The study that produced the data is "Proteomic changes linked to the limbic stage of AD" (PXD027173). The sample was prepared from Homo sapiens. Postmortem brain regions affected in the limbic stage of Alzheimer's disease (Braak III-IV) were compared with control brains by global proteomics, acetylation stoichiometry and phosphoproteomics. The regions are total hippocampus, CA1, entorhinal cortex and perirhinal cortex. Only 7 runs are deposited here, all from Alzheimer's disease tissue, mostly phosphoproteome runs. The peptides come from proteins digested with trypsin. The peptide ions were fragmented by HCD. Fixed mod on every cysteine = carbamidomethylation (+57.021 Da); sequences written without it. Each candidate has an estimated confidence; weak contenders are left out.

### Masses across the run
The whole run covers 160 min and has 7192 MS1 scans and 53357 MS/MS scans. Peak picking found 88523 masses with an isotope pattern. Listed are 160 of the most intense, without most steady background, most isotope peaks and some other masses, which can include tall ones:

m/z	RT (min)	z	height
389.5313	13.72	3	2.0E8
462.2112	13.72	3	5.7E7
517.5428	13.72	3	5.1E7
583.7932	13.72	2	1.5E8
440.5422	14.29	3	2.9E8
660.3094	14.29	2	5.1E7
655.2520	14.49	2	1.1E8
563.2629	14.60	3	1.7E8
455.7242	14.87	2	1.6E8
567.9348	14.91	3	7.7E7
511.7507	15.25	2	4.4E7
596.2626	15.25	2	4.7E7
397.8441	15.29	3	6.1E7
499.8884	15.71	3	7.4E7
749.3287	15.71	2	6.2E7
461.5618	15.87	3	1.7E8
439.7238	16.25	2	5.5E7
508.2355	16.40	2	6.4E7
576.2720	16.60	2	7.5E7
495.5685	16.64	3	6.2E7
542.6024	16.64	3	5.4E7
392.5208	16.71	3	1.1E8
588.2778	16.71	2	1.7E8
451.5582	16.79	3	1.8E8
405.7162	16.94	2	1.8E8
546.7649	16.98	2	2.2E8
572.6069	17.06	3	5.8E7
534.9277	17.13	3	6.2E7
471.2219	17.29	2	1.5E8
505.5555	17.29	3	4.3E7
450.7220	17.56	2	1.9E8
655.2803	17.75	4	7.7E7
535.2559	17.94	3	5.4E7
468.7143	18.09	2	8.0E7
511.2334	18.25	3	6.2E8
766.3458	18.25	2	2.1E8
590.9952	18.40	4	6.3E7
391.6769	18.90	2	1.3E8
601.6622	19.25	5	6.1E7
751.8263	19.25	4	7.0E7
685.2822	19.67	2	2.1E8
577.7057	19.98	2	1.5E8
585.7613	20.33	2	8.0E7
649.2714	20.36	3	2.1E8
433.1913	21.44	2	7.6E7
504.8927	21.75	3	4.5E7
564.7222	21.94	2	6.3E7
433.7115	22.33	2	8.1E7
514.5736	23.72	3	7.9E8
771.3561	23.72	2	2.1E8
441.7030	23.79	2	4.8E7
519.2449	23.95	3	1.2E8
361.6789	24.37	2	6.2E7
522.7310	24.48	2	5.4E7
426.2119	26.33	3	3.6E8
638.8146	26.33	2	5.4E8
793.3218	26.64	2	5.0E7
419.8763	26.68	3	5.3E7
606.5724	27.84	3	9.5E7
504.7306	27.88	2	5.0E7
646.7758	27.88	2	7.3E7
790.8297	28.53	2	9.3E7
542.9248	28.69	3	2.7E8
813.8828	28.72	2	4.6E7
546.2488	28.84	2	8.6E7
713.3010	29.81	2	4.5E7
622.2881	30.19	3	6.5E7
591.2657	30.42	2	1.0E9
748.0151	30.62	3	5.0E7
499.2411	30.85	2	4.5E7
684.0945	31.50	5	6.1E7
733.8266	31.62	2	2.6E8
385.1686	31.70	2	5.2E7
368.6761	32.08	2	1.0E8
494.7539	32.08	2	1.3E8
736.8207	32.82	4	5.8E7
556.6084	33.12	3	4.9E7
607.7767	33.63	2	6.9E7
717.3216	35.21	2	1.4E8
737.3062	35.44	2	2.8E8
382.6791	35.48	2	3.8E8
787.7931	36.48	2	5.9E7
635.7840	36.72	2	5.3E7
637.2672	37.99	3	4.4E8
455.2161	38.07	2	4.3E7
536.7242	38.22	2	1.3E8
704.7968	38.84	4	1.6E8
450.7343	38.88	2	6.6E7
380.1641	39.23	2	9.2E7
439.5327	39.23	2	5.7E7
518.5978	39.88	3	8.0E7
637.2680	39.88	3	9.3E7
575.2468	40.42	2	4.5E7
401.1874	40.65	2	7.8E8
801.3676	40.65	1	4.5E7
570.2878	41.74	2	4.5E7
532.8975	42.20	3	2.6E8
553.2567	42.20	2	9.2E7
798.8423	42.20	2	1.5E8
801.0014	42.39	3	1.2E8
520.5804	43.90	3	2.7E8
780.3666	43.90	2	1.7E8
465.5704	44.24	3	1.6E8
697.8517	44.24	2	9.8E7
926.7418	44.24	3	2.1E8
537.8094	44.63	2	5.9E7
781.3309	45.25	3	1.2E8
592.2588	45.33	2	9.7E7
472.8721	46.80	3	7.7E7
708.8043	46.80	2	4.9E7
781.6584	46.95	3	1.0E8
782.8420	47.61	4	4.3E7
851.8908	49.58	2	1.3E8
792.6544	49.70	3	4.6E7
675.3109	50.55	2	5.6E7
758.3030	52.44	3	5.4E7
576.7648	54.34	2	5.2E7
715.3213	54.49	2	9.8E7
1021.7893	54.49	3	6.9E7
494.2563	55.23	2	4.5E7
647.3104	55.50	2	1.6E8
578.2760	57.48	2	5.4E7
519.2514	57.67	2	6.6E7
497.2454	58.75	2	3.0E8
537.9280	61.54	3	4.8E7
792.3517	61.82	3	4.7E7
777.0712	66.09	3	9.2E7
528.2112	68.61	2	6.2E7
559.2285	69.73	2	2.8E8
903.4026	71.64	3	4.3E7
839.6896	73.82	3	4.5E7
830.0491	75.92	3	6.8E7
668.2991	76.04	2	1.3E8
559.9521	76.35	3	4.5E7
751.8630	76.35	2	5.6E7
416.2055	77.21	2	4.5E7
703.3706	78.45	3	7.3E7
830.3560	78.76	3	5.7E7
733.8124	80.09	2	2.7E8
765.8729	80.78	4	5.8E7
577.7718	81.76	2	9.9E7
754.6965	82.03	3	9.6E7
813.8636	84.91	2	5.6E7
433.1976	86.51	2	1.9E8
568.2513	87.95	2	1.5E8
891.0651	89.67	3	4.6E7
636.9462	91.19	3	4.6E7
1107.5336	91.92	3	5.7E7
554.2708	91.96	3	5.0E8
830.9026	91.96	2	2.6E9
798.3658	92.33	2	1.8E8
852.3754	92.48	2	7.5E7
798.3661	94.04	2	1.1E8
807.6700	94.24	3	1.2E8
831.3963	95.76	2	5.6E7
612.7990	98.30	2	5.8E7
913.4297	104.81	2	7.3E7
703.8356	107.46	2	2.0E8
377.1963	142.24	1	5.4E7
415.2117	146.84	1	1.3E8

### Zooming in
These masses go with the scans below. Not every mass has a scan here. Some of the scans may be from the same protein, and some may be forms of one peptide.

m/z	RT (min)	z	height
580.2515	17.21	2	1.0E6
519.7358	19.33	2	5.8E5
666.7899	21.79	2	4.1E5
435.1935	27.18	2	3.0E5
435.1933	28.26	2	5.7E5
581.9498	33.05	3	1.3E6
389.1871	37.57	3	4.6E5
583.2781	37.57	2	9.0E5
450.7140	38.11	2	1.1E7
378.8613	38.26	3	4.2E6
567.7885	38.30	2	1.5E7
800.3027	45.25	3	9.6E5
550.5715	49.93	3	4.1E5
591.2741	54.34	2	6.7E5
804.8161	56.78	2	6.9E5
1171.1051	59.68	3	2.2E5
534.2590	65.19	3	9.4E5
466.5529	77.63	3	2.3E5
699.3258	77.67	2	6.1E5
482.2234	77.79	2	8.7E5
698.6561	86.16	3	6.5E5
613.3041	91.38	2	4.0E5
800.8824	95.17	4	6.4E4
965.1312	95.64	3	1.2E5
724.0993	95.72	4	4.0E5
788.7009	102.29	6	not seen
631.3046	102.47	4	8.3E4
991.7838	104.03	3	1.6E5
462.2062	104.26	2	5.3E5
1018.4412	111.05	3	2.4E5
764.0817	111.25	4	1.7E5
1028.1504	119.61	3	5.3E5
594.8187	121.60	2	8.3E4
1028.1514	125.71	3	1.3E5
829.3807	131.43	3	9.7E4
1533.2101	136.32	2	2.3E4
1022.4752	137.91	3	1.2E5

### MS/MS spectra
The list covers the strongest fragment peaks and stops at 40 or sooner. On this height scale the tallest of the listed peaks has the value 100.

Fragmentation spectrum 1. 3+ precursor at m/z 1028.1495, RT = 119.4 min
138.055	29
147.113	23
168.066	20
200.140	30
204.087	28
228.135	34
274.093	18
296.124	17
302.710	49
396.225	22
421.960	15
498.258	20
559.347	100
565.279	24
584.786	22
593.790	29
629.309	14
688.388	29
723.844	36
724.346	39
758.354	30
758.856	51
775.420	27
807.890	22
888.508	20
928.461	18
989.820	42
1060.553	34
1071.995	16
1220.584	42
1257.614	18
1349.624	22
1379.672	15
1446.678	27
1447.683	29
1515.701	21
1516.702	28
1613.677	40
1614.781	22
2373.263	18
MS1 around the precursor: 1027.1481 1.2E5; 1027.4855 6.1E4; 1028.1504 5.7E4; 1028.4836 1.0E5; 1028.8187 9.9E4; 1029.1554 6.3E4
Interpreted peaks:
y5	559.347
y14-H3PO4^2+ iso1	758.856
y11	1220.584
y14	1613.677
y13^2+ iso1	724.346
y13^2+	723.844
y10	1060.553
b2	228.135
a2	200.140
y14-H3PO4^2+	758.354
y13 iso1	1447.683
y6	688.388
y14-H3PO4 iso1	1516.702
y13	1446.678
y7	775.420
y1	147.113
b4-H2O	396.225
y15-H3PO4^2+	807.890
y15-H3PO4	1614.781
y12	1349.624
y14-H3PO4	1515.701
b5-NH3	498.258
y8	888.508
y18-H3PO4^2+	928.461
b13	1257.614
Sequences that fit:
- QVSVTNDGSQLGALVS[+79.9663]PECGDLSEPTTLK | high, 99%

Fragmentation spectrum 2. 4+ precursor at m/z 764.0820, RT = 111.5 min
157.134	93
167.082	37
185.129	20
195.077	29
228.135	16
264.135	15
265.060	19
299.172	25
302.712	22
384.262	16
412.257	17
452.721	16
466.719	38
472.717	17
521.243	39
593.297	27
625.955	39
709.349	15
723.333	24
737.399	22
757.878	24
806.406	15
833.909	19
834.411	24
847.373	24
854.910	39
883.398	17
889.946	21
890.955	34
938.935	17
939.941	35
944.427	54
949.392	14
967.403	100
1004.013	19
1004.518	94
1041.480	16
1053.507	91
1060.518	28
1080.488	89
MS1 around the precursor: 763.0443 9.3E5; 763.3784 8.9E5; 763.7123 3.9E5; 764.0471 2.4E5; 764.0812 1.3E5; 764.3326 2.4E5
Interpreted peaks:
b8	967.403
b9	1080.488
y8	944.427
y9^2+	521.243
y14-H3PO4^2+	757.878
b6	723.333
y7	847.373
y8^2+	472.717
y9	1041.480
y15-H3PO4^2+	806.406
y13-H3PO4^2+	709.349
b8-H2O	949.392
Sequences that fit:
- EVHDELEDLPS[+79.9663]PPPPLS[+79.9663]PPPTTS[+79.9663]PHK | medium, 70%
- EVHDELEDLPS[+79.9663]PPPPLS[+79.9663]PPPTT[+79.9663]SPHK | very low, 10%
- EVHDELEDLPS[+79.9663]PPPPLS[+79.9663]PPPT[+79.9663]TSPHK | very low, 5%

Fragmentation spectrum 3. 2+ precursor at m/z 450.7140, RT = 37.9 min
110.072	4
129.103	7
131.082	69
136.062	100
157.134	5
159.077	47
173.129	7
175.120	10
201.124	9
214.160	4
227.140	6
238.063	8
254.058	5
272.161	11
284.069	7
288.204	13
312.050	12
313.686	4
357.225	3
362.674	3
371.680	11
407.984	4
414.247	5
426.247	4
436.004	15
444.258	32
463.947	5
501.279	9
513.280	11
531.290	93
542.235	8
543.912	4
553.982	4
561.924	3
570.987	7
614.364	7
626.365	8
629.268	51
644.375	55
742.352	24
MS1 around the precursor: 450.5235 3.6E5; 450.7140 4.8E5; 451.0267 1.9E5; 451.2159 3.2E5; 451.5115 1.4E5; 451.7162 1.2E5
Interpreted peaks:
y5-H3PO4	531.290
a2	131.082
y6-H3PO4	644.375
y5	629.268
b2	159.077
y4-H3PO4	444.258
y6	742.352
y2	288.204
y6^2+	371.680
b3	272.161
y1	175.120
LS internal	201.124
y4	542.235
LS-CO internal	173.129
y6-H2O^2+	362.674
y3-H3PO4	357.225
Sequences that fit:
- SALSSS[+79.9663]LR | medium, 80%
- SALSS[+79.9663]SLR | very low, 15%

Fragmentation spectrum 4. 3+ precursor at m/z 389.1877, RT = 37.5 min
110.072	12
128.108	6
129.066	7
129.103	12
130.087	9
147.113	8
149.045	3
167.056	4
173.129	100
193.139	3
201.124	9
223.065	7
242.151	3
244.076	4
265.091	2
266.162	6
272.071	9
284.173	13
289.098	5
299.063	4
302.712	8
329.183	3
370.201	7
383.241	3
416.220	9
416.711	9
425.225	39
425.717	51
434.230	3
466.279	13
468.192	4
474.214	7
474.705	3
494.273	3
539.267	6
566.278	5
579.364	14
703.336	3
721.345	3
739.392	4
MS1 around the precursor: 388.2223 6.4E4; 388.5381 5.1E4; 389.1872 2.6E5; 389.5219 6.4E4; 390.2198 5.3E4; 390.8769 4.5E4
Interpreted peaks:
a2	173.129
y5-H3PO4	579.364
y4-H3PO4	466.279
y2	284.173
y1-H2O	129.103
immonium H	110.072
b2	201.124
y1-NH3	130.087
y1	147.113
y6-H3PO4^2+	370.201
y7-H2O^2+	474.214
y2-H2O	266.162
QC internal	289.098
y6-H3PO4	739.392
y3	383.241
y7-NH3^2+	474.705
y7-H3PO4^2+	434.230
IQ internal	242.151
b3	329.183
Sequences that fit:
- SIQCLT[+79.9663]VHK | high, 99%

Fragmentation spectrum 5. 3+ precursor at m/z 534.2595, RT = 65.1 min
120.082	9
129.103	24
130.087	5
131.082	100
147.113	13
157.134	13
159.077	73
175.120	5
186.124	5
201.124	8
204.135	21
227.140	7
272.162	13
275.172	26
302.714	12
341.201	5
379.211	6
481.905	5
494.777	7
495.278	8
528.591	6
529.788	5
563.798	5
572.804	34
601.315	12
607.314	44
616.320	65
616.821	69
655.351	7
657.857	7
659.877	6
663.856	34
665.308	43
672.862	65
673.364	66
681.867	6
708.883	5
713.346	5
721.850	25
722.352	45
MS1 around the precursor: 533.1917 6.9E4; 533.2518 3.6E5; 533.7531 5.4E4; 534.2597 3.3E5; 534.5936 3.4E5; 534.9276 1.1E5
Interpreted peaks:
a2	131.082
b2	159.077
y12-H3PO4^2+ iso1	616.821
y13-H3PO4^2+ iso1	673.364
y13-H3PO4^2+	672.862
y12-H3PO4^2+	616.320
y12^2+	665.308
y11-H3PO4^2+	572.804
y3	275.172
y13^2+	721.850
y1-H2O	129.103
y2	204.135
b3	272.162
y1	147.113
y9^2+ iso1	495.278
LS internal	201.124
y9^2+	494.777
y2-H2O	186.124
y1-NH3	130.087
Sequences that fit:
- SALSSS[+79.9663]LRDLSEAGK | very low, 35%
- SALSSSLRDLS[+79.9663]EAGK | very low, 30%
- SALSS[+79.9663]SLRDLSEAGK | very low, 30%

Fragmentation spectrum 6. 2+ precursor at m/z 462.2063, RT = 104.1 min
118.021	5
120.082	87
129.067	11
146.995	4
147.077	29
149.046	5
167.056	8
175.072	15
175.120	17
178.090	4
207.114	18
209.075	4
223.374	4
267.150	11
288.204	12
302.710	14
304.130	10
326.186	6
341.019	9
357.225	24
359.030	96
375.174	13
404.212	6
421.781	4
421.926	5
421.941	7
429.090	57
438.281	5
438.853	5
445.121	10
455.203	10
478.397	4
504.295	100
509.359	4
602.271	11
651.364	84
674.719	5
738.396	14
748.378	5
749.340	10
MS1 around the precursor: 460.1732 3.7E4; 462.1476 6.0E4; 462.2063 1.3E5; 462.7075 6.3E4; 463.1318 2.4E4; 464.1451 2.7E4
Interpreted peaks:
y4-H3PO4	504.295
immonium F	120.082
y5-H3PO4	651.364
a2	147.077
y3-H3PO4	357.225
y1	175.120
b2	175.072
y6-H3PO4	738.396
y5^2+	375.174
y2	288.204
y4	602.271
y3	455.203
b3-H2O	304.130
y5	749.340
y5-H3PO4^2+	326.186
Sequences that fit:
- SSFFS[+79.9663]LR | high, 99%

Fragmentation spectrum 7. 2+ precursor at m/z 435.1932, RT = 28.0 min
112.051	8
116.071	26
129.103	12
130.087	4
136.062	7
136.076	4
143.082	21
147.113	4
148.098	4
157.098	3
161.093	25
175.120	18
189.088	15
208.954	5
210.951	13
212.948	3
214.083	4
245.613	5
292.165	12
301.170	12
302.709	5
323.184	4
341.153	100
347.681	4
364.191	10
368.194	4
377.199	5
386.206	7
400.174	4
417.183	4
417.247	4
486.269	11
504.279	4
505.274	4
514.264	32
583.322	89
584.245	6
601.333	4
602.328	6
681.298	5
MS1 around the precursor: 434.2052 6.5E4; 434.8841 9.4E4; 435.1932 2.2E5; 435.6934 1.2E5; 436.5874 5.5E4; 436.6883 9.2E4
Interpreted peaks:
y5^2+	341.153
y5-H3PO4	583.322
a2	161.093
y1	175.120
b2	189.088
y5-H3PO4^2+	292.165
y4-H3PO4	486.269
precursor-H3PO4^2+	386.206
y4	584.245
y5	681.298
y3	417.247
Sequences that fit:
- STPS[+79.9663]LER | high, 98%

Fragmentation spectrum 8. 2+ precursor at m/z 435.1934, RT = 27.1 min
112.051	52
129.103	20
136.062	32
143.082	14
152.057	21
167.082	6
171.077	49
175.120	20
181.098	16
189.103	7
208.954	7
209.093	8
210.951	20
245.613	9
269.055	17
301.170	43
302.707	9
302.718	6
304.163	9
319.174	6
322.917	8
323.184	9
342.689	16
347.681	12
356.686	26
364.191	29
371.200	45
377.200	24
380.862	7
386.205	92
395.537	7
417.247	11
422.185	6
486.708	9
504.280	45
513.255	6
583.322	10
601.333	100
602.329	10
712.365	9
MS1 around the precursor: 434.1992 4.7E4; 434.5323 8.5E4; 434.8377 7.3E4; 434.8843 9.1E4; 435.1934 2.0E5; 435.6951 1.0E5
Interpreted peaks:
y5	601.333
precursor-H3PO4^2+	386.205
b2-H3PO4	171.077
y4	504.280
y5^2+	301.170
y1	175.120
b2	269.055
y6-H3PO4^2+	342.689
y3	417.247
y5-H2O	583.322
y2	304.163
Sequences that fit:
- ST[+79.9663]PSLER | medium, 80%
- S[+79.9663]TPSLER | very low, 20%

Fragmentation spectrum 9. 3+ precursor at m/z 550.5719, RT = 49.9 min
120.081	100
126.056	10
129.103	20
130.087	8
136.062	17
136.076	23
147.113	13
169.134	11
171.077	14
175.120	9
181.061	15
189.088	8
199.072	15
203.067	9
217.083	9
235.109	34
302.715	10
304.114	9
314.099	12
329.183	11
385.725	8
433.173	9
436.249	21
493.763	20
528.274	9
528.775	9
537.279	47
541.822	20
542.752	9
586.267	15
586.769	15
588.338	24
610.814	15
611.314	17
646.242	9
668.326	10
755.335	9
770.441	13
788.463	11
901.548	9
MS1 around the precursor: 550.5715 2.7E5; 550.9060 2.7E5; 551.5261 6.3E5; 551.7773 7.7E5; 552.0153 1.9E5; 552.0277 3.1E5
Interpreted peaks:
immonium F	120.081
y10-H3PO4^2+	537.279
FS internal	235.109
y5	588.338
y8-H3PO4^2+	436.249
y1-H2O	129.103
y9-H3PO4^2+	493.763
y11-H3PO4^2+ iso1	611.314
y10^2+ iso1	586.769
y11-H3PO4^2+	610.814
b2-H2O	199.072
y10^2+	586.267
y1	147.113
y7-H3PO4	770.441
b3-H2O	314.099
y6-H3PO4^2+	329.183
y12-H3PO4^2+	668.326
a3	304.114
y6	755.335
b2	217.083
SD internal	203.067
y9^2+	542.752
y1-NH3	130.087
a2	189.088
y7-H3PO4^2+	385.725
Sequences that fit:
- ESDFSDTLS[+79.9663]PSKEK | high, 99%

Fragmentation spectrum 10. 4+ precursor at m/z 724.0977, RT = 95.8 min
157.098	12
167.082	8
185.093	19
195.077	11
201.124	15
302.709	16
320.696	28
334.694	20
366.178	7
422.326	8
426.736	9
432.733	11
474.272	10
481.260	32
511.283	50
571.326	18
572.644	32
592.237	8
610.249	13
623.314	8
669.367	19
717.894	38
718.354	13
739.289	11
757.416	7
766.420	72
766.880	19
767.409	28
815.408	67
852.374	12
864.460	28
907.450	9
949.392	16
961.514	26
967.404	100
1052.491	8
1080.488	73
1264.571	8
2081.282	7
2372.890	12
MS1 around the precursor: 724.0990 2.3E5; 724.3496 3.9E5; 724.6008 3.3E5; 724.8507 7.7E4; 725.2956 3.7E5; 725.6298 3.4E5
Interpreted peaks:
b8	967.404
b9	1080.488
y15-H3PO4^2+	766.420
y15^2+	815.408
y14-H3PO4^2+	717.894
y9^2+	481.260
y8	864.460
y7	767.409
y9	961.514
y13-H3PO4^2+	669.367
PS internal	185.093
y14^2+	766.880
b8-H2O	949.392
a2	201.124
b5	610.249
y13^2+	718.354
PS-CO internal	157.098
b7	852.374
y8^2+	432.733
y17^2+	907.450
PS-H2O internal	167.082
a9	1052.491
b11	1264.571
b5-H2O	592.237
b3	366.178
Sequences that fit:
- EVHDELEDLPSPPPPLS[+79.9663]PPPTTSPHK | fairly high, 90%

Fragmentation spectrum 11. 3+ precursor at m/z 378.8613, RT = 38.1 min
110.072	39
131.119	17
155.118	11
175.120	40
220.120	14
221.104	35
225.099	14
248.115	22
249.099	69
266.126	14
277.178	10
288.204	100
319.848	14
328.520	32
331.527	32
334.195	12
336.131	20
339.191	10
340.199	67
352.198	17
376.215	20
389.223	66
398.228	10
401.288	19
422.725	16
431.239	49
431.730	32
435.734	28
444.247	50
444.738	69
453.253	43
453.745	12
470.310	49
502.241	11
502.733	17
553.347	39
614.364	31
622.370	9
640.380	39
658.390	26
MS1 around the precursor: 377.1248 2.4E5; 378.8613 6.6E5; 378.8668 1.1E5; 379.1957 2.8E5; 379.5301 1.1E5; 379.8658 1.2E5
Interpreted peaks:
y2	288.204
y4-H3PO4	470.310
y1	175.120
immonium H	110.072
y6-H3PO4	658.390
y3	401.288
y8-NH3^2+	502.733
y8-H2O^2+	502.241
y7-H3PO4^2+	398.228
Sequences that fit:
- LQHSTS[+79.9663]ILR | fairly high, 85%
- LQHS[+79.9663]TSILR | very low, 5%

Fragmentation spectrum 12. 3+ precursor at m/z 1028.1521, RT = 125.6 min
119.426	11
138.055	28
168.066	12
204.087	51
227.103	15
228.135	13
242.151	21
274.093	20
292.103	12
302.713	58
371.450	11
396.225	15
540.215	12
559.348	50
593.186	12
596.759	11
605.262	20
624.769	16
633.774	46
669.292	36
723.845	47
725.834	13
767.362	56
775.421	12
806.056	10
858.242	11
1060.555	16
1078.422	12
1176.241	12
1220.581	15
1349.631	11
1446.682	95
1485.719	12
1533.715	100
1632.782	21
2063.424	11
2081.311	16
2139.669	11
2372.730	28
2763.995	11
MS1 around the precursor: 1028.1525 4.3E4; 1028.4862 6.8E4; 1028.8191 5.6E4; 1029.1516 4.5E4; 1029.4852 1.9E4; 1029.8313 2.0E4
Interpreted peaks:
y14	1533.715
y13	1446.682
y14^2+	767.362
y5	559.348
y13^2+	723.845
QL internal	242.151
y15	1632.782
y10	1060.555
y11	1220.581
PE internal	227.103
b4-H3PO4	396.225
b2	228.135
b10-H2O	1078.422
y7	775.421
y12	1349.631
Sequences that fit:
- QVS[+79.9663]VTNDGSQLGALVSPECGDLSEPTTLK | low, 40%
- QVSVTNDGS[+79.9663]QLGALVSPECGDLSEPTTLK | very low, 30%
- QVSVT[+79.9663]NDGSQLGALVSPECGDLSEPTTLK | very low, 20%

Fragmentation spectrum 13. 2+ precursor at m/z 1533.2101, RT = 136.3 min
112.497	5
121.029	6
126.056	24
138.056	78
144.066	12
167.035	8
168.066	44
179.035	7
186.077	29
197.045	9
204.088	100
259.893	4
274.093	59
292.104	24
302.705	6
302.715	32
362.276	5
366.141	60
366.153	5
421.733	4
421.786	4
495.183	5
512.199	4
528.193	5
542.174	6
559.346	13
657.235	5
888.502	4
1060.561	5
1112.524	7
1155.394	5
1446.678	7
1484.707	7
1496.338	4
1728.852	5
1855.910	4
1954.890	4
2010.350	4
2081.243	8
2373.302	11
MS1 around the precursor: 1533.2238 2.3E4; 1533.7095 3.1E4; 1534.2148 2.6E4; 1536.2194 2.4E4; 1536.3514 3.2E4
Against scan 1, the neutral mass is about 17.02 Da lighter. Shared peaks include scan 1's y5, y8, y10 and y13.
Interpreted peaks:
y5	559.346
b11	1112.524
y13	1446.678
y10	1060.561
y18-H3PO4	1855.910
y8	888.502
Sequences that fit:
- [-17.0265]-QVSVTNDGSQLGALVS[+79.9663]PECGDLSEPTTLK | low, 60%
- other | low, 40%

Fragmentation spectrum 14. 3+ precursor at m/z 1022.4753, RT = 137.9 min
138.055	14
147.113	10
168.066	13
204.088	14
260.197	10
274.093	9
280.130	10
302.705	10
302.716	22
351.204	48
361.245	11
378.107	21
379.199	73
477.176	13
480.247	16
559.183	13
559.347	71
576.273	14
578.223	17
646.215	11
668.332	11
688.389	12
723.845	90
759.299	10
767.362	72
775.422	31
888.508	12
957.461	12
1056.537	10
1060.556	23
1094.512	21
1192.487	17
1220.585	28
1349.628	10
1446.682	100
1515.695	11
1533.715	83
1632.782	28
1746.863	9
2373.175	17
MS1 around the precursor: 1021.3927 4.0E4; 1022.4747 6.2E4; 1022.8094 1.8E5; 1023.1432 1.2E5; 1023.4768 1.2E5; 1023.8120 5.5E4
Compared with scan 1, the neutral mass is about 17.02 Da lighter. Recurring here: that scan's y6, y7, y8, y10, y11, y12, y13 and y13^2+.
Interpreted peaks:
y13	1446.682
y13^2+	723.845
y14	1533.715
b4-H3PO4	379.199
y14^2+	767.362
y5	559.347
y7	775.422
y15	1632.782
y11	1220.585
y10	1060.556
b11-H3PO4	1094.512
b3	378.107
b5	578.223
b11	1192.487
b5-H3PO4	480.247
b4	477.176
PECGD internal	559.183
y8	888.508
y6	688.389
y3	361.245
y1	147.113
b3-H3PO4	280.130
y2	260.197
y12	1349.628
Sequences that fit:
- [-17.0265]-QVS[+79.9663]VTNDGSQLGALVSPECGDLSEPTTLK | high, 99%

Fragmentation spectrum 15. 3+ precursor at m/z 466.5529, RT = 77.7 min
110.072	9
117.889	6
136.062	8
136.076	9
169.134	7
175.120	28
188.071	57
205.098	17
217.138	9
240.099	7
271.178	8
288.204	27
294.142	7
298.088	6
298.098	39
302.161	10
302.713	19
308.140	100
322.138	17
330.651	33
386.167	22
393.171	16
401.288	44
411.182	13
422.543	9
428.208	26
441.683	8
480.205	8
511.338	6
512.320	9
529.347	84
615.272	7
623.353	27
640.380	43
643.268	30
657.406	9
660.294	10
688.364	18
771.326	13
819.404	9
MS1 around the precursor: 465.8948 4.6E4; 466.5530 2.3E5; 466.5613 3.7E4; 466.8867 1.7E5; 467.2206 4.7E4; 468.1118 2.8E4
Interpreted peaks:
y4	529.347
y3	401.288
y5-NH3	640.380
b2	298.098
b5-H3PO4	643.268
y1	175.120
y2	288.204
b6-H3PO4^2+	386.167
b5-H3PO4^2+	322.138
b3-H2O	393.171
b3	411.182
b6-H3PO4	771.326
y4-NH3	512.320
y5	657.406
immonium Y	136.076
immonium H	110.072
y2-NH3	271.178
b4-H3PO4	480.205
y4-H2O	511.338
Sequences that fit:
- HCLS[+79.9663]YQQLLR | high, 99%

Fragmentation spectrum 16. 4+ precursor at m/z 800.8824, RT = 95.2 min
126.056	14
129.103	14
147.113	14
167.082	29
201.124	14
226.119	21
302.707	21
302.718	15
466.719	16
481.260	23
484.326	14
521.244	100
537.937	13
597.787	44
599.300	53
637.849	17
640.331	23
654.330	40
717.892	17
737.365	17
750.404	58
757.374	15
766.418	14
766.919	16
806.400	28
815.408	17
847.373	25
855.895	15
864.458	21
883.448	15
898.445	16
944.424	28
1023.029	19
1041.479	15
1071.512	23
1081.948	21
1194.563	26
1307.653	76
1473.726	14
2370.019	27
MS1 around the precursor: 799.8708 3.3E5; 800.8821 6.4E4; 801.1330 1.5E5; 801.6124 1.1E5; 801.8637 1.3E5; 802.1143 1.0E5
Interpreted peaks:
y9^2+	521.244
b11	1307.653
b10^2+	597.787
b11^2+	654.330
y8	944.424
y15-H2O^2+	806.400
b10	1194.563
y7	847.373
b19-H2O^2+	1071.512
y14-H3PO4^2+	717.892
y15^2+	815.408
b13-H3PO4^2+	737.365
y17-H3PO4^2+	898.445
y15-H3PO4^2+ iso1	766.919
y9	1041.479
LS internal	201.124
b13-H3PO4	1473.726
y15-H3PO4^2+	766.418
y1-H2O	129.103
y1	147.113
Sequences that fit:
- VKEVHDELEDLPS[+79.9663]PPPPLSPPPTTS[+79.9663]PHK | medium, 75%
- VKEVHDELEDLPS[+79.9663]PPPPLSPPPTT[+79.9663]SPHK | very low, 5%
- VKEVHDELEDLPS[+79.9663]PPPPLSPPPT[+79.9663]TSPHK | very low, 5%

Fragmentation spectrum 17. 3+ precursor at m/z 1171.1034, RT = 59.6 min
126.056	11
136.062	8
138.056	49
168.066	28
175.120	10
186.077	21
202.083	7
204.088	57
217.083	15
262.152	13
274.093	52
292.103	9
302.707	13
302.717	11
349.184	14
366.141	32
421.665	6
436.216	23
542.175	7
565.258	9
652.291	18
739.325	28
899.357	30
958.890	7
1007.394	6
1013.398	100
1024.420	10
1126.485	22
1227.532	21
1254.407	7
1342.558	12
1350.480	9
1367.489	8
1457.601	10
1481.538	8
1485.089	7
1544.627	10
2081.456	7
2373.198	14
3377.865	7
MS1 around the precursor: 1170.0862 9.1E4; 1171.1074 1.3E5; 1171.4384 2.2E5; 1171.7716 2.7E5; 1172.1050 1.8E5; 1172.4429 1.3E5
Interpreted peaks:
y9	1013.398
y8	899.357
y7	739.325
y4	436.216
y10	1126.485
y11	1227.532
y6	652.291
b2	217.083
y3	349.184
y2	262.152
y12	1342.558
y1	175.120
y5	565.258
b14-H3PO4	1481.538
b13-H3PO4	1367.489
b12-H3PO4	1254.407
NS internal	202.083
Sequences that fit:
- SES[+79.9663]DYSDGDNDSINSTSNSNDTINCSSESSSR | low, 45%
- SESDYS[+79.9663]DGDNDSINSTSNSNDTINCSSESSSR | very low, 30%
- SESDYSDGDNDS[+79.9663]INSTSNSNDTINCSSESSSR | very low, 10%
- other | very low, 15%

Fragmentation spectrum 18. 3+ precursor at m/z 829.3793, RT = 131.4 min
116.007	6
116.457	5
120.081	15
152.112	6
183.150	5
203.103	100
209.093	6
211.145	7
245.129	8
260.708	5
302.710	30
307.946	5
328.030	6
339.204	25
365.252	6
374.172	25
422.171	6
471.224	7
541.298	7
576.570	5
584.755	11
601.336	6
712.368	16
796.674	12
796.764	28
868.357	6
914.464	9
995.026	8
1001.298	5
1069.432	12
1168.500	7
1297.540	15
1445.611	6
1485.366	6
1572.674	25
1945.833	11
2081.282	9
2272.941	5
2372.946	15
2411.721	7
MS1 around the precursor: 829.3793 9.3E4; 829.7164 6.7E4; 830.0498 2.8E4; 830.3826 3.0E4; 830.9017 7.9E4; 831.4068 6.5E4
Interpreted peaks:
y2	203.103
PLQ internal	339.204
PFE internal	374.172
b14	1572.674
PFEPLQ internal	712.368
b12	1297.540
immonium F	120.081
b10	1069.432
b11^2+	584.755
b17	1945.833
y8	914.464
PF internal	245.129
b11	1168.500
PL internal	211.145
y5	541.298
PFEP internal	471.224
b8	868.357
PL-CO internal	183.150
Sequences that fit:
- RSSAGS[+79.9663]LESNVEFQPFEPLQPS | low, 45%
- RSS[+79.9663]AGSLESNVEFQPFEPLQPS | very low, 20%
- RS[+79.9663]SAGSLESNVEFQPFEPLQPS | very low, 20%
- other | very low, 15%

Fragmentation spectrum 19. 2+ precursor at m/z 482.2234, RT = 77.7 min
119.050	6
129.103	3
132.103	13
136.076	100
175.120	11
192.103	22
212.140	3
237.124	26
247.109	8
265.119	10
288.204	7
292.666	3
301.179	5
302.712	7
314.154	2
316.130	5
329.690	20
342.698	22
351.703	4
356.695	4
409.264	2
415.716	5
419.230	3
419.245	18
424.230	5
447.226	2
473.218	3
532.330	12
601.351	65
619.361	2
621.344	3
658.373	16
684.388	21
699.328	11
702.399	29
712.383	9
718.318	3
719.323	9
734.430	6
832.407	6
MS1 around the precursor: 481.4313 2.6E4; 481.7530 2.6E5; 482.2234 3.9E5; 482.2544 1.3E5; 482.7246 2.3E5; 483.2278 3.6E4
Interpreted peaks:
immonium Y	136.076
y5-H3PO4	601.351
y6-H3PO4	702.399
a2	237.124
y3	419.245
y4	532.330
y5	699.328
y1	175.120
b2	265.119
b2-H2O	247.109
y2	288.204
y5-H3PO4^2+	301.179
y6-H3PO4^2+	351.703
precursor-H2O^2+	473.218
b4-H3PO4	447.226
Sequences that fit:
- YTS[+79.9663]LMLR | high, 99%

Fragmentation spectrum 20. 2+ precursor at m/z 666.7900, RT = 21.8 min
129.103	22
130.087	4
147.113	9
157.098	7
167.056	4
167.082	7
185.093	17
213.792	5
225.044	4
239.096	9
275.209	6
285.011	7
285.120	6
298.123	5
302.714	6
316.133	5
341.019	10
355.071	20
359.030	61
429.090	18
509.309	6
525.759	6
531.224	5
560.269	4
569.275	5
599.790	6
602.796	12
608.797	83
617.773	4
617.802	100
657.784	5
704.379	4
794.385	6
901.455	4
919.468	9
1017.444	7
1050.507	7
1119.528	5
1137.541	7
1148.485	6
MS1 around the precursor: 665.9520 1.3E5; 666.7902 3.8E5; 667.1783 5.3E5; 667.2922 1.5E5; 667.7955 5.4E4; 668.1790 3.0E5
Interpreted peaks:
precursor-H3PO4^2+	617.802
y1-H2O	129.103
b2	185.093
y1	147.113
y8-H3PO4	919.468
a2	157.098
y8	1017.444
b2-H2O	167.082
y9-H3PO4	1050.507
y10-H3PO4	1137.541
y2	275.209
y9	1148.485
y9-H3PO4^2+	525.759
b3	316.133
precursor-H2O^2+	657.784
b3-H2O	298.123
b5	531.224
y10-H3PO4^2+	569.275
y6-H3PO4	704.379
y1-NH3	130.087
Sequences that fit:
- PSMSQCS[+79.9663]SLKK | low, 55%
- PSMSQCSS[+79.9663]LKK | low, 45%

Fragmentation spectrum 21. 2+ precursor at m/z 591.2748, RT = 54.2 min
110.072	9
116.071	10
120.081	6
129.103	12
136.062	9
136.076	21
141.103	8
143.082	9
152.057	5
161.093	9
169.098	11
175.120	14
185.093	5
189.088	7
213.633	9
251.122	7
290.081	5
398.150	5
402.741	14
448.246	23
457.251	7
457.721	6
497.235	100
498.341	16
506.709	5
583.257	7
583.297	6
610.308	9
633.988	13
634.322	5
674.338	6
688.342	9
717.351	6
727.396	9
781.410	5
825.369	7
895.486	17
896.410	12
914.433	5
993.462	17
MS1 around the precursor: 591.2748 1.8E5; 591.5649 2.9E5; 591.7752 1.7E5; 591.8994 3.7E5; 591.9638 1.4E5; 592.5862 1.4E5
Interpreted peaks:
y8^2+	497.235
y8-H3PO4^2+	448.246
y8	993.462
y8-H3PO4	895.486
y4	498.341
y1	175.120
y7	896.410
PA internal	169.098
y6-H3PO4	727.396
a2	161.093
PA-CO internal	141.103
y6	825.369
b2	189.088
Sequences that fit:
- STPACS[+79.9663]PILR | high, 99%

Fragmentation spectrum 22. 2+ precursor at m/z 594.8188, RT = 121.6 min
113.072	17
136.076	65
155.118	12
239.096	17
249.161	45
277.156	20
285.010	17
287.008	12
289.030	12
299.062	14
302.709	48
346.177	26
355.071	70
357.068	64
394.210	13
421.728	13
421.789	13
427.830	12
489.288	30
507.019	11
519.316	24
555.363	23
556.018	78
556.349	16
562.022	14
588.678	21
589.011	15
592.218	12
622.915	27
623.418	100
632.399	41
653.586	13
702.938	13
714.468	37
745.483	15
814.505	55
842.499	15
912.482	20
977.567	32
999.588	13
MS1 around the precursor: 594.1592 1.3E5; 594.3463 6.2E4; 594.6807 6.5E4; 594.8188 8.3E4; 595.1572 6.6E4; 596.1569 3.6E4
Interpreted peaks:
immonium Y	136.076
y8-H3PO4	814.505
a2	249.161
y6	632.399
y9-H3PO4	977.567
y9-H3PO4^2+	489.288
b3-H3PO4	346.177
y5	519.316
y8	912.482
b2	277.156
y7	745.483
Sequences that fit:
- LYS[+79.9663]ILGTTLK | high, 99%

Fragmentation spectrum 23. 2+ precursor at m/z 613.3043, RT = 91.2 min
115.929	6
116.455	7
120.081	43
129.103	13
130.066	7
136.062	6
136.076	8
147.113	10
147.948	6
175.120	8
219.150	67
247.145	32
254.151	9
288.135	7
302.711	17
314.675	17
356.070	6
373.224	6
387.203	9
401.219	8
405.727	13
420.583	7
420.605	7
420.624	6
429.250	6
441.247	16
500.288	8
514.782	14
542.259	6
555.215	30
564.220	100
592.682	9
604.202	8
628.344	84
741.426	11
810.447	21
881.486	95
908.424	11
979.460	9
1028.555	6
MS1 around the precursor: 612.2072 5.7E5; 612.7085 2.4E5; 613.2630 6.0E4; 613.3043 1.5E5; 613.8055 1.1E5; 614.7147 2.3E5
Interpreted peaks:
y8-H3PO4	881.486
y5	628.344
a2	219.150
immonium F	120.081
b2	247.145
y7-H3PO4	810.447
y5^2+	314.675
y8-H3PO4^2+	441.247
y9-H3PO4^2+	514.782
y7-H3PO4^2+	405.727
y6	741.426
y7	908.424
y8	979.460
b4-H3PO4	387.203
y1	175.120
b5-H3PO4	500.288
y9-H3PO4	1028.555
Sequences that fit:
- VFAS[+79.9663]LPQVER | high, 99%

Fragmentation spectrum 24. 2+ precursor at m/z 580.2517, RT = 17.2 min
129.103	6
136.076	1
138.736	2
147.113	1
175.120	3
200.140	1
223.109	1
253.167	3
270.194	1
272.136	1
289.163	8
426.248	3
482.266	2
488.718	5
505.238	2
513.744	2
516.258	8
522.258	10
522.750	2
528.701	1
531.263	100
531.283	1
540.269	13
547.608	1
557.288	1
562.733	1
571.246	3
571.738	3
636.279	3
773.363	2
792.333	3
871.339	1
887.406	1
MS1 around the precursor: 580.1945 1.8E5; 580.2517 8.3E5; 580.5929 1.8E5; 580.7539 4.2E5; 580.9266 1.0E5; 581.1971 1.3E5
Interpreted peaks:
precursor-H3PO4^2+	531.263
y2	289.163
y7-H3PO4	792.333
precursor-H2O^2+	571.246
y5	636.279
precursor-NH3^2+	571.738
b2-NH3	253.167
b4-H3PO4	426.248
y1	175.120
b7-H3PO4	773.363
y4	505.238
b2	270.194
b5-H3PO4	557.288
b8-H3PO4	887.406
b7	871.339
y2-NH3	272.136
Sequences that fit:
- LRS[+79.9663]SMSENR | low, 50%
- LRSS[+79.9663]MSENR | low, 50%

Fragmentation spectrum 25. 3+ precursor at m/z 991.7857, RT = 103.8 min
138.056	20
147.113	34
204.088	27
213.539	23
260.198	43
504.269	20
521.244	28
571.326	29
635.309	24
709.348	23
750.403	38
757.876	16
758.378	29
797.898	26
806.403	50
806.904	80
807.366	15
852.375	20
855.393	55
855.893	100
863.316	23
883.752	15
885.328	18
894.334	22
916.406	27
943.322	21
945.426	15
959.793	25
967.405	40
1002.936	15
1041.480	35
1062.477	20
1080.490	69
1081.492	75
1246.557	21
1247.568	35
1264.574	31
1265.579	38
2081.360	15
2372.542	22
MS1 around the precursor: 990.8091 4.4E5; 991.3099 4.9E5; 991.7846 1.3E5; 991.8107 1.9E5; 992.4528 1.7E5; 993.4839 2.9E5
Relative to scan 10, this peptide measures about 79.97 Da heavier. The peaks in common include that scan's b7, b8, b9 and b11. Shifted by that mass, divided by the ion's charge: scan 10's y9 to 1041.480, y9^2+ to 521.244, y15^2+ to 855.393.
Interpreted peaks:
y15^2+ iso1	855.893
y15-H3PO4^2+ iso1	806.904
b9 iso1	1081.492
b9	1080.490
y15^2+	855.393
y15-H3PO4^2+	806.403
b8	967.405
b11 iso1	1265.579
y9	1041.480
y1	147.113
b11	1264.574
y14-H3PO4^2+ iso1	758.378
y9^2+	521.244
y13-H3PO4^2+	709.348
b11-H2O	1246.557
b9-H2O	1062.477
b7	852.375
y14-H3PO4^2+	757.876
Sequences that fit:
- EVHDELEDLPSPPPPLS[+79.9663]PPPTTS[+79.9663]PHK | medium, 75%
- EVHDELEDLPSPPPPLS[+79.9663]PPPTT[+79.9663]SPHK | very low, 10%
- EVHDELEDLPSPPPPLS[+79.9663]PPPT[+79.9663]TSPHK | very low, 5%

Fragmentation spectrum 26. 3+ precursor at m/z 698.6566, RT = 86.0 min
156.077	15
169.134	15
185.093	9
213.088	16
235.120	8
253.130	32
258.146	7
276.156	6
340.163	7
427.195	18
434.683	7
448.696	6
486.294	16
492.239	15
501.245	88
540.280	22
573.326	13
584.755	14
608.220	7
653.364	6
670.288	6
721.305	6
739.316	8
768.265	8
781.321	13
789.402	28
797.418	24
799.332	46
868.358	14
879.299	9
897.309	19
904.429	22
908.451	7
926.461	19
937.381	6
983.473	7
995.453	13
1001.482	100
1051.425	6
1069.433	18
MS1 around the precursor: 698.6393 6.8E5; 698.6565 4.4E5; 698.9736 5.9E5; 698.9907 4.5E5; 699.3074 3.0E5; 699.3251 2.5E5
Interpreted peaks:
y2	253.130
y8	797.418
y5	540.280
y9	926.461
y4	427.195
b10	1069.433
y1	156.077
b8	868.358
b11^2+	584.755
b7	739.316
y2-H2O	235.120
y9-H2O	908.451
GSL internal	258.146
b8^2+	434.683
b6-H2O	608.220
y3	340.163
b9-H2O	937.381
b14^2+	721.305
y6	653.364
b10-H2O	1051.425
Sequences that fit:
- RSS[+79.9663]AGSLESNVEGSIISSPH | low, 45%
- RS[+79.9663]SAGSLESNVEGSIISSPH | low, 40%
- RSSAGS[+79.9663]LESNVEGSIISSPH | very low, 10%

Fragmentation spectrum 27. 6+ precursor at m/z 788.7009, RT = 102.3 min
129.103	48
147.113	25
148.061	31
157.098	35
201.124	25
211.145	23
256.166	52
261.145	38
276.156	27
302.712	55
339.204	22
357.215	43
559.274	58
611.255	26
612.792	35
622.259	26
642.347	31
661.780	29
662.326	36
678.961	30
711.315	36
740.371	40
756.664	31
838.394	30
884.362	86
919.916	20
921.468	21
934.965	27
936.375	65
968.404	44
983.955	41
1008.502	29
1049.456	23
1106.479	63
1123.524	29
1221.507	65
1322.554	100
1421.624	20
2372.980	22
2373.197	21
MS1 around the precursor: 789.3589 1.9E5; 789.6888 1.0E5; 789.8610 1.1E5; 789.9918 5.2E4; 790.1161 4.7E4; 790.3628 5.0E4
Interpreted peaks: no ion series assigned
Sequences that fit: unidentified

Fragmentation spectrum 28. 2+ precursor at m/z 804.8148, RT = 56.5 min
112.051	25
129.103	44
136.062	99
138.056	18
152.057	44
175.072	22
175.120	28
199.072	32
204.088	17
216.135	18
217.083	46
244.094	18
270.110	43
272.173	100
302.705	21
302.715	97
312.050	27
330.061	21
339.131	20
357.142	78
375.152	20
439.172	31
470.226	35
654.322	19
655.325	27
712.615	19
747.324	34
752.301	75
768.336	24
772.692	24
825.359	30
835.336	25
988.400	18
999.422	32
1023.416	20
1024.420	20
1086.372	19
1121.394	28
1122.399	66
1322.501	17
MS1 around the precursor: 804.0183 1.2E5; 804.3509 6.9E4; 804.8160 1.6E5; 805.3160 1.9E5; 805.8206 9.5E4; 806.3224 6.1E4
Interpreted peaks:
y2	272.173
b4-H2O	357.142
y6	752.301
b2	217.083
b3-H2O	270.110
b5-H2O	470.226
b2-H2O	199.072
y3	439.172
y9	1121.394
y1	175.120
y7-H3PO4	835.336
b4	375.152
b10-H2O iso1	1024.420
b10-H2O	1023.416
y6-H3PO4	654.322
Sequences that fit:
- DTASLSTT[+79.9663]PSES[+79.9663]PR | medium, 75%
- DTASLS[+79.9663]TTPSES[+79.9663]PR | very low, 20%

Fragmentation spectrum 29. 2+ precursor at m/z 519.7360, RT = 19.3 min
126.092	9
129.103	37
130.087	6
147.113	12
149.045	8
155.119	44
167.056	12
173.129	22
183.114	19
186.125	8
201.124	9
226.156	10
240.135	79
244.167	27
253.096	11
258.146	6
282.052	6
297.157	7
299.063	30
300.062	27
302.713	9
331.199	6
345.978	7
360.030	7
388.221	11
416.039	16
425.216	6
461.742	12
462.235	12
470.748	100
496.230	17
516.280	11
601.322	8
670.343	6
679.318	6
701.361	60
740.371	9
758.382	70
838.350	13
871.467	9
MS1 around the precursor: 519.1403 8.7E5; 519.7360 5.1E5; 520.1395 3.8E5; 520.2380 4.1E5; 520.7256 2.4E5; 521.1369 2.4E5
Interpreted peaks:
precursor-H3PO4^2+	470.748
b3-H3PO4	240.135
y8	758.382
y7	701.361
y1-H2O	129.103
y2	244.167
b2-H3PO4	183.114
y1	147.113
y5	516.280
y4	388.221
a2	253.096
y2-H2O	226.156
y8-H2O	740.371
y9	871.467
b4-H3PO4	297.157
y1-NH3	130.087
b5-H3PO4	425.216
y3	331.199
Sequences that fit:
- S[+79.9663]LGGQQGSPK | high, 99%

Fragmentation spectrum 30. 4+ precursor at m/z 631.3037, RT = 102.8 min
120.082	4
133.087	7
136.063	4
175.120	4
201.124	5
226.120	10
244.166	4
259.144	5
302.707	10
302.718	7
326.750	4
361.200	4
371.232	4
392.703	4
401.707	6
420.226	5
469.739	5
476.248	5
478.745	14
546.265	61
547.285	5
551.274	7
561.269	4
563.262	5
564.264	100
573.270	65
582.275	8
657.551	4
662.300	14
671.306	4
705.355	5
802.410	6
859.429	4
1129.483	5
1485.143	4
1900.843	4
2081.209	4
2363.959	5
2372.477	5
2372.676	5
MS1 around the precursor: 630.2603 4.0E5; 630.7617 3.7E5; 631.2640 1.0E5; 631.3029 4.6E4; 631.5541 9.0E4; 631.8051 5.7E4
Interpreted peaks: no ion series assigned
Sequences that fit: none found

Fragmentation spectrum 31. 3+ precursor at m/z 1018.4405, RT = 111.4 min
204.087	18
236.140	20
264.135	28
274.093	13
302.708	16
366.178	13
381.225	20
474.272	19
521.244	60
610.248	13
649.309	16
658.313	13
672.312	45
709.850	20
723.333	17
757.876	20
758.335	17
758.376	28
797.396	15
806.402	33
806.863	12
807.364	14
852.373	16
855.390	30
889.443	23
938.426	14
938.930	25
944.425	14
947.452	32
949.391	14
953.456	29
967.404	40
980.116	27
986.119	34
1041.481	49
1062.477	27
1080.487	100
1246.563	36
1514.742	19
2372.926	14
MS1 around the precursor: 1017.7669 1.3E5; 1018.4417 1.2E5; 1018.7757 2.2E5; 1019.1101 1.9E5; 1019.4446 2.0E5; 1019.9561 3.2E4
Compared with scan 10, this peptide measures about 159.94 Da heavier. The peaks in common include scan 10's b3, b5, b7, b8 and b9.
Interpreted peaks:
b9	1080.487
y9^2+	521.244
y9	1041.481
b12-H3PO4^2+	672.312
b8	967.404
b11-H3PO4	1246.563
y15-H3PO4^2+	806.402
y15^2+	855.390
y14-H3PO4^2+ iso1	758.376
b9-H2O	1062.477
y17-H3PO4^2+ iso1	938.930
y14-H3PO4^2+	757.876
y3	381.225
y14-H3PO4	1514.742
y13^2+	758.335
b6	723.333
b7	852.373
b8-H2O	949.391
y14^2+ iso1	807.364
y17-H3PO4^2+	938.426
y8	944.425
b3	366.178
b5	610.248
y14^2+	806.863
Sequences that fit:
- EVHDELEDLPS[+79.9663]PPPPLS[+79.9663]PPPTTS[+79.9663]PHK | medium, 75%
- EVHDELEDLPS[+79.9663]PPPPLS[+79.9663]PPPT[+79.9663]TSPHK | very low, 5%
- EVHDELEDLPS[+79.9663]PPPPLS[+79.9663]PPPTT[+79.9663]SPHK | very low, 5%

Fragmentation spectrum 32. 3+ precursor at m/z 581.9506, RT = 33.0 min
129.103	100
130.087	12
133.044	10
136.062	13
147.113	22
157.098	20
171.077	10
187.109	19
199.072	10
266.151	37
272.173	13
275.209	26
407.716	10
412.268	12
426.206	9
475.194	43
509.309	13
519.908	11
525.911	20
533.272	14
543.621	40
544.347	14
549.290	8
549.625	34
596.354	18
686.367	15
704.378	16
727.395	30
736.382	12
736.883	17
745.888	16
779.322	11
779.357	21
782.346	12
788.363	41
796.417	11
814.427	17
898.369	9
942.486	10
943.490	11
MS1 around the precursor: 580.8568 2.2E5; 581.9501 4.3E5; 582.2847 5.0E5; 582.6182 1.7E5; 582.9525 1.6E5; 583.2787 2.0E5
Interpreted peaks:
a2	129.103
b7	727.395
y2	275.209
y1	147.113
b2	157.098
b6	596.354
b8	814.427
y6-H3PO4	704.378
y5-H3PO4	544.347
b4	412.268
y1-NH3	130.087
b8-H2O	796.417
b9 iso1	943.490
immonium C(cam)	133.044
b8^2+	407.716
b9	942.486
precursor-H3PO4^3+	549.290
Sequences that fit:
- GVVRPSMSQCSS[+79.9663]LKK | low, 55%
- GVVRPSMSQCS[+79.9663]SLKK | low, 45%

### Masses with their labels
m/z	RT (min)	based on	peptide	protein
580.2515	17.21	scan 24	LRS[+79.9663]SMSENR (site uncertain)	IQSEC1
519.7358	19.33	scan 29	S[+79.9663]LGGQQGSPK	IQSEC1
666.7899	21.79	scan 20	PSMSQCS[+79.9663]SLKK (site uncertain)	IQSEC1
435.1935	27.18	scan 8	ST[+79.9663]PSLER (site uncertain)	IQSEC1
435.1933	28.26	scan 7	STPS[+79.9663]LER	IQSEC1
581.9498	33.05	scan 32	GVVRPSMSQCSS[+79.9663]LKK (site uncertain)	IQSEC1
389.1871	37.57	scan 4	SIQCLT[+79.9663]VHK	WDR1
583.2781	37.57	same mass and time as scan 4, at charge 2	SIQCLT[+79.9663]VHK	WDR1
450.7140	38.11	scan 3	SALSSS[+79.9663]LR (site uncertain)	IQSEC1
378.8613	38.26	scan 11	LQHSTS[+79.9663]ILR (site uncertain)	IQSEC1
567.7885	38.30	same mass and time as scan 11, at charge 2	LQHSTS[+79.9663]ILR (site uncertain)	IQSEC1
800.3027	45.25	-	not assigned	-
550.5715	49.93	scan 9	ESDFSDTLS[+79.9663]PSKEK	SLMAP
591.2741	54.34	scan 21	STPACS[+79.9663]PILR	GRAMD1B
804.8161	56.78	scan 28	DTASLSTT[+79.9663]PSES[+79.9663]PR (site uncertain)	GPHN
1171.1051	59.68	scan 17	SES[+79.9663]DYSDGDNDSINSTSNSNDTINCSSESSSR (site uncertain)	IQSEC1
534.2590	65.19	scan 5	SALSSS[+79.9663]LRDLSEAGK (site uncertain)	IQSEC1
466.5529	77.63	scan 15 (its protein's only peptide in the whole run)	HCLS[+79.9663]YQQLLR	HMGCLL1 (rests on one peptide)
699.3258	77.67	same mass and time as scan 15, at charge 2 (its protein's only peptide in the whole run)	HCLS[+79.9663]YQQLLR	HMGCLL1 (rests on one peptide)
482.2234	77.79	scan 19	YTS[+79.9663]LMLR	WDR1
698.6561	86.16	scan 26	RSS[+79.9663]AGSLESNVEGSIISSPH (site uncertain)	a variant or close relative of IQSEC1
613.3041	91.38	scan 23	VFAS[+79.9663]LPQVER	WDR1
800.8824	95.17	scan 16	VKEVHDELEDLPS[+79.9663]PPPPLSPPPTTS[+79.9663]PHK (site uncertain)	GPHN
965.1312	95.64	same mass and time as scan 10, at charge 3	EVHDELEDLPSPPPPLS[+79.9663]PPPTTSPHK	GPHN
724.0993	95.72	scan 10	EVHDELEDLPSPPPPLS[+79.9663]PPPTTSPHK	GPHN
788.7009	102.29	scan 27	not assigned	-
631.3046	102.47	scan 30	not assigned	-
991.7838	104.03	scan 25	EVHDELEDLPSPPPPLS[+79.9663]PPPTTS[+79.9663]PHK (site uncertain)	GPHN
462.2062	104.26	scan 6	SSFFS[+79.9663]LR	DGKG
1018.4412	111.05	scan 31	EVHDELEDLPS[+79.9663]PPPPLS[+79.9663]PPPTTS[+79.9663]PHK (site uncertain)	GPHN
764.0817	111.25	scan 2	EVHDELEDLPS[+79.9663]PPPPLS[+79.9663]PPPTTS[+79.9663]PHK (site uncertain)	GPHN
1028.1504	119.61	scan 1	QVSVTNDGSQLGALVS[+79.9663]PECGDLSEPTTLK	IQSEC1
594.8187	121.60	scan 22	LYS[+79.9663]ILGTTLK	WDR1
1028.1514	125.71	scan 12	QVS[+79.9663]VTNDGSQLGALVSPECGDLSEPTTLK (site uncertain)	IQSEC1
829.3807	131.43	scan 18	RSSAGS[+79.9663]LESNVEFQPFEPLQPS (site uncertain)	IQSEC1
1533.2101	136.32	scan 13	[-17.0265]-QVSVTNDGSQLGALVS[+79.9663]PECGDLSEPTTLK (uncertain)	IQSEC1, if the peptide is right
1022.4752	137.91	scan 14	[-17.0265]-QVS[+79.9663]VTNDGSQLGALVSPECGDLSEPTTLK	IQSEC1

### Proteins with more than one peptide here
- Scans 1, 3, 5, 7, 8, 11, 12, 14, 17, 18, 20, 24, 26, 29 and 32: 12 peptides of IQ motif and SEC7 domain-containing protein 1 (IQSEC1, Q6DN90) or of its close relatives. Scan 13 may belong here too.
- Scans 2, 10, 16, 25, 28 and 31: 3 peptides of Gephyrin (GPHN, Q9NQX3). These scans cover residues 176-203 and 259-272 of its 736 residues.
- Scans 4, 19, 22 and 23: 4 peptides of WD repeat-containing protein 1 (WDR1, O75083). These scans cover residues 8-17, 322-330, 390-396 and 471-480 of its 606 residues.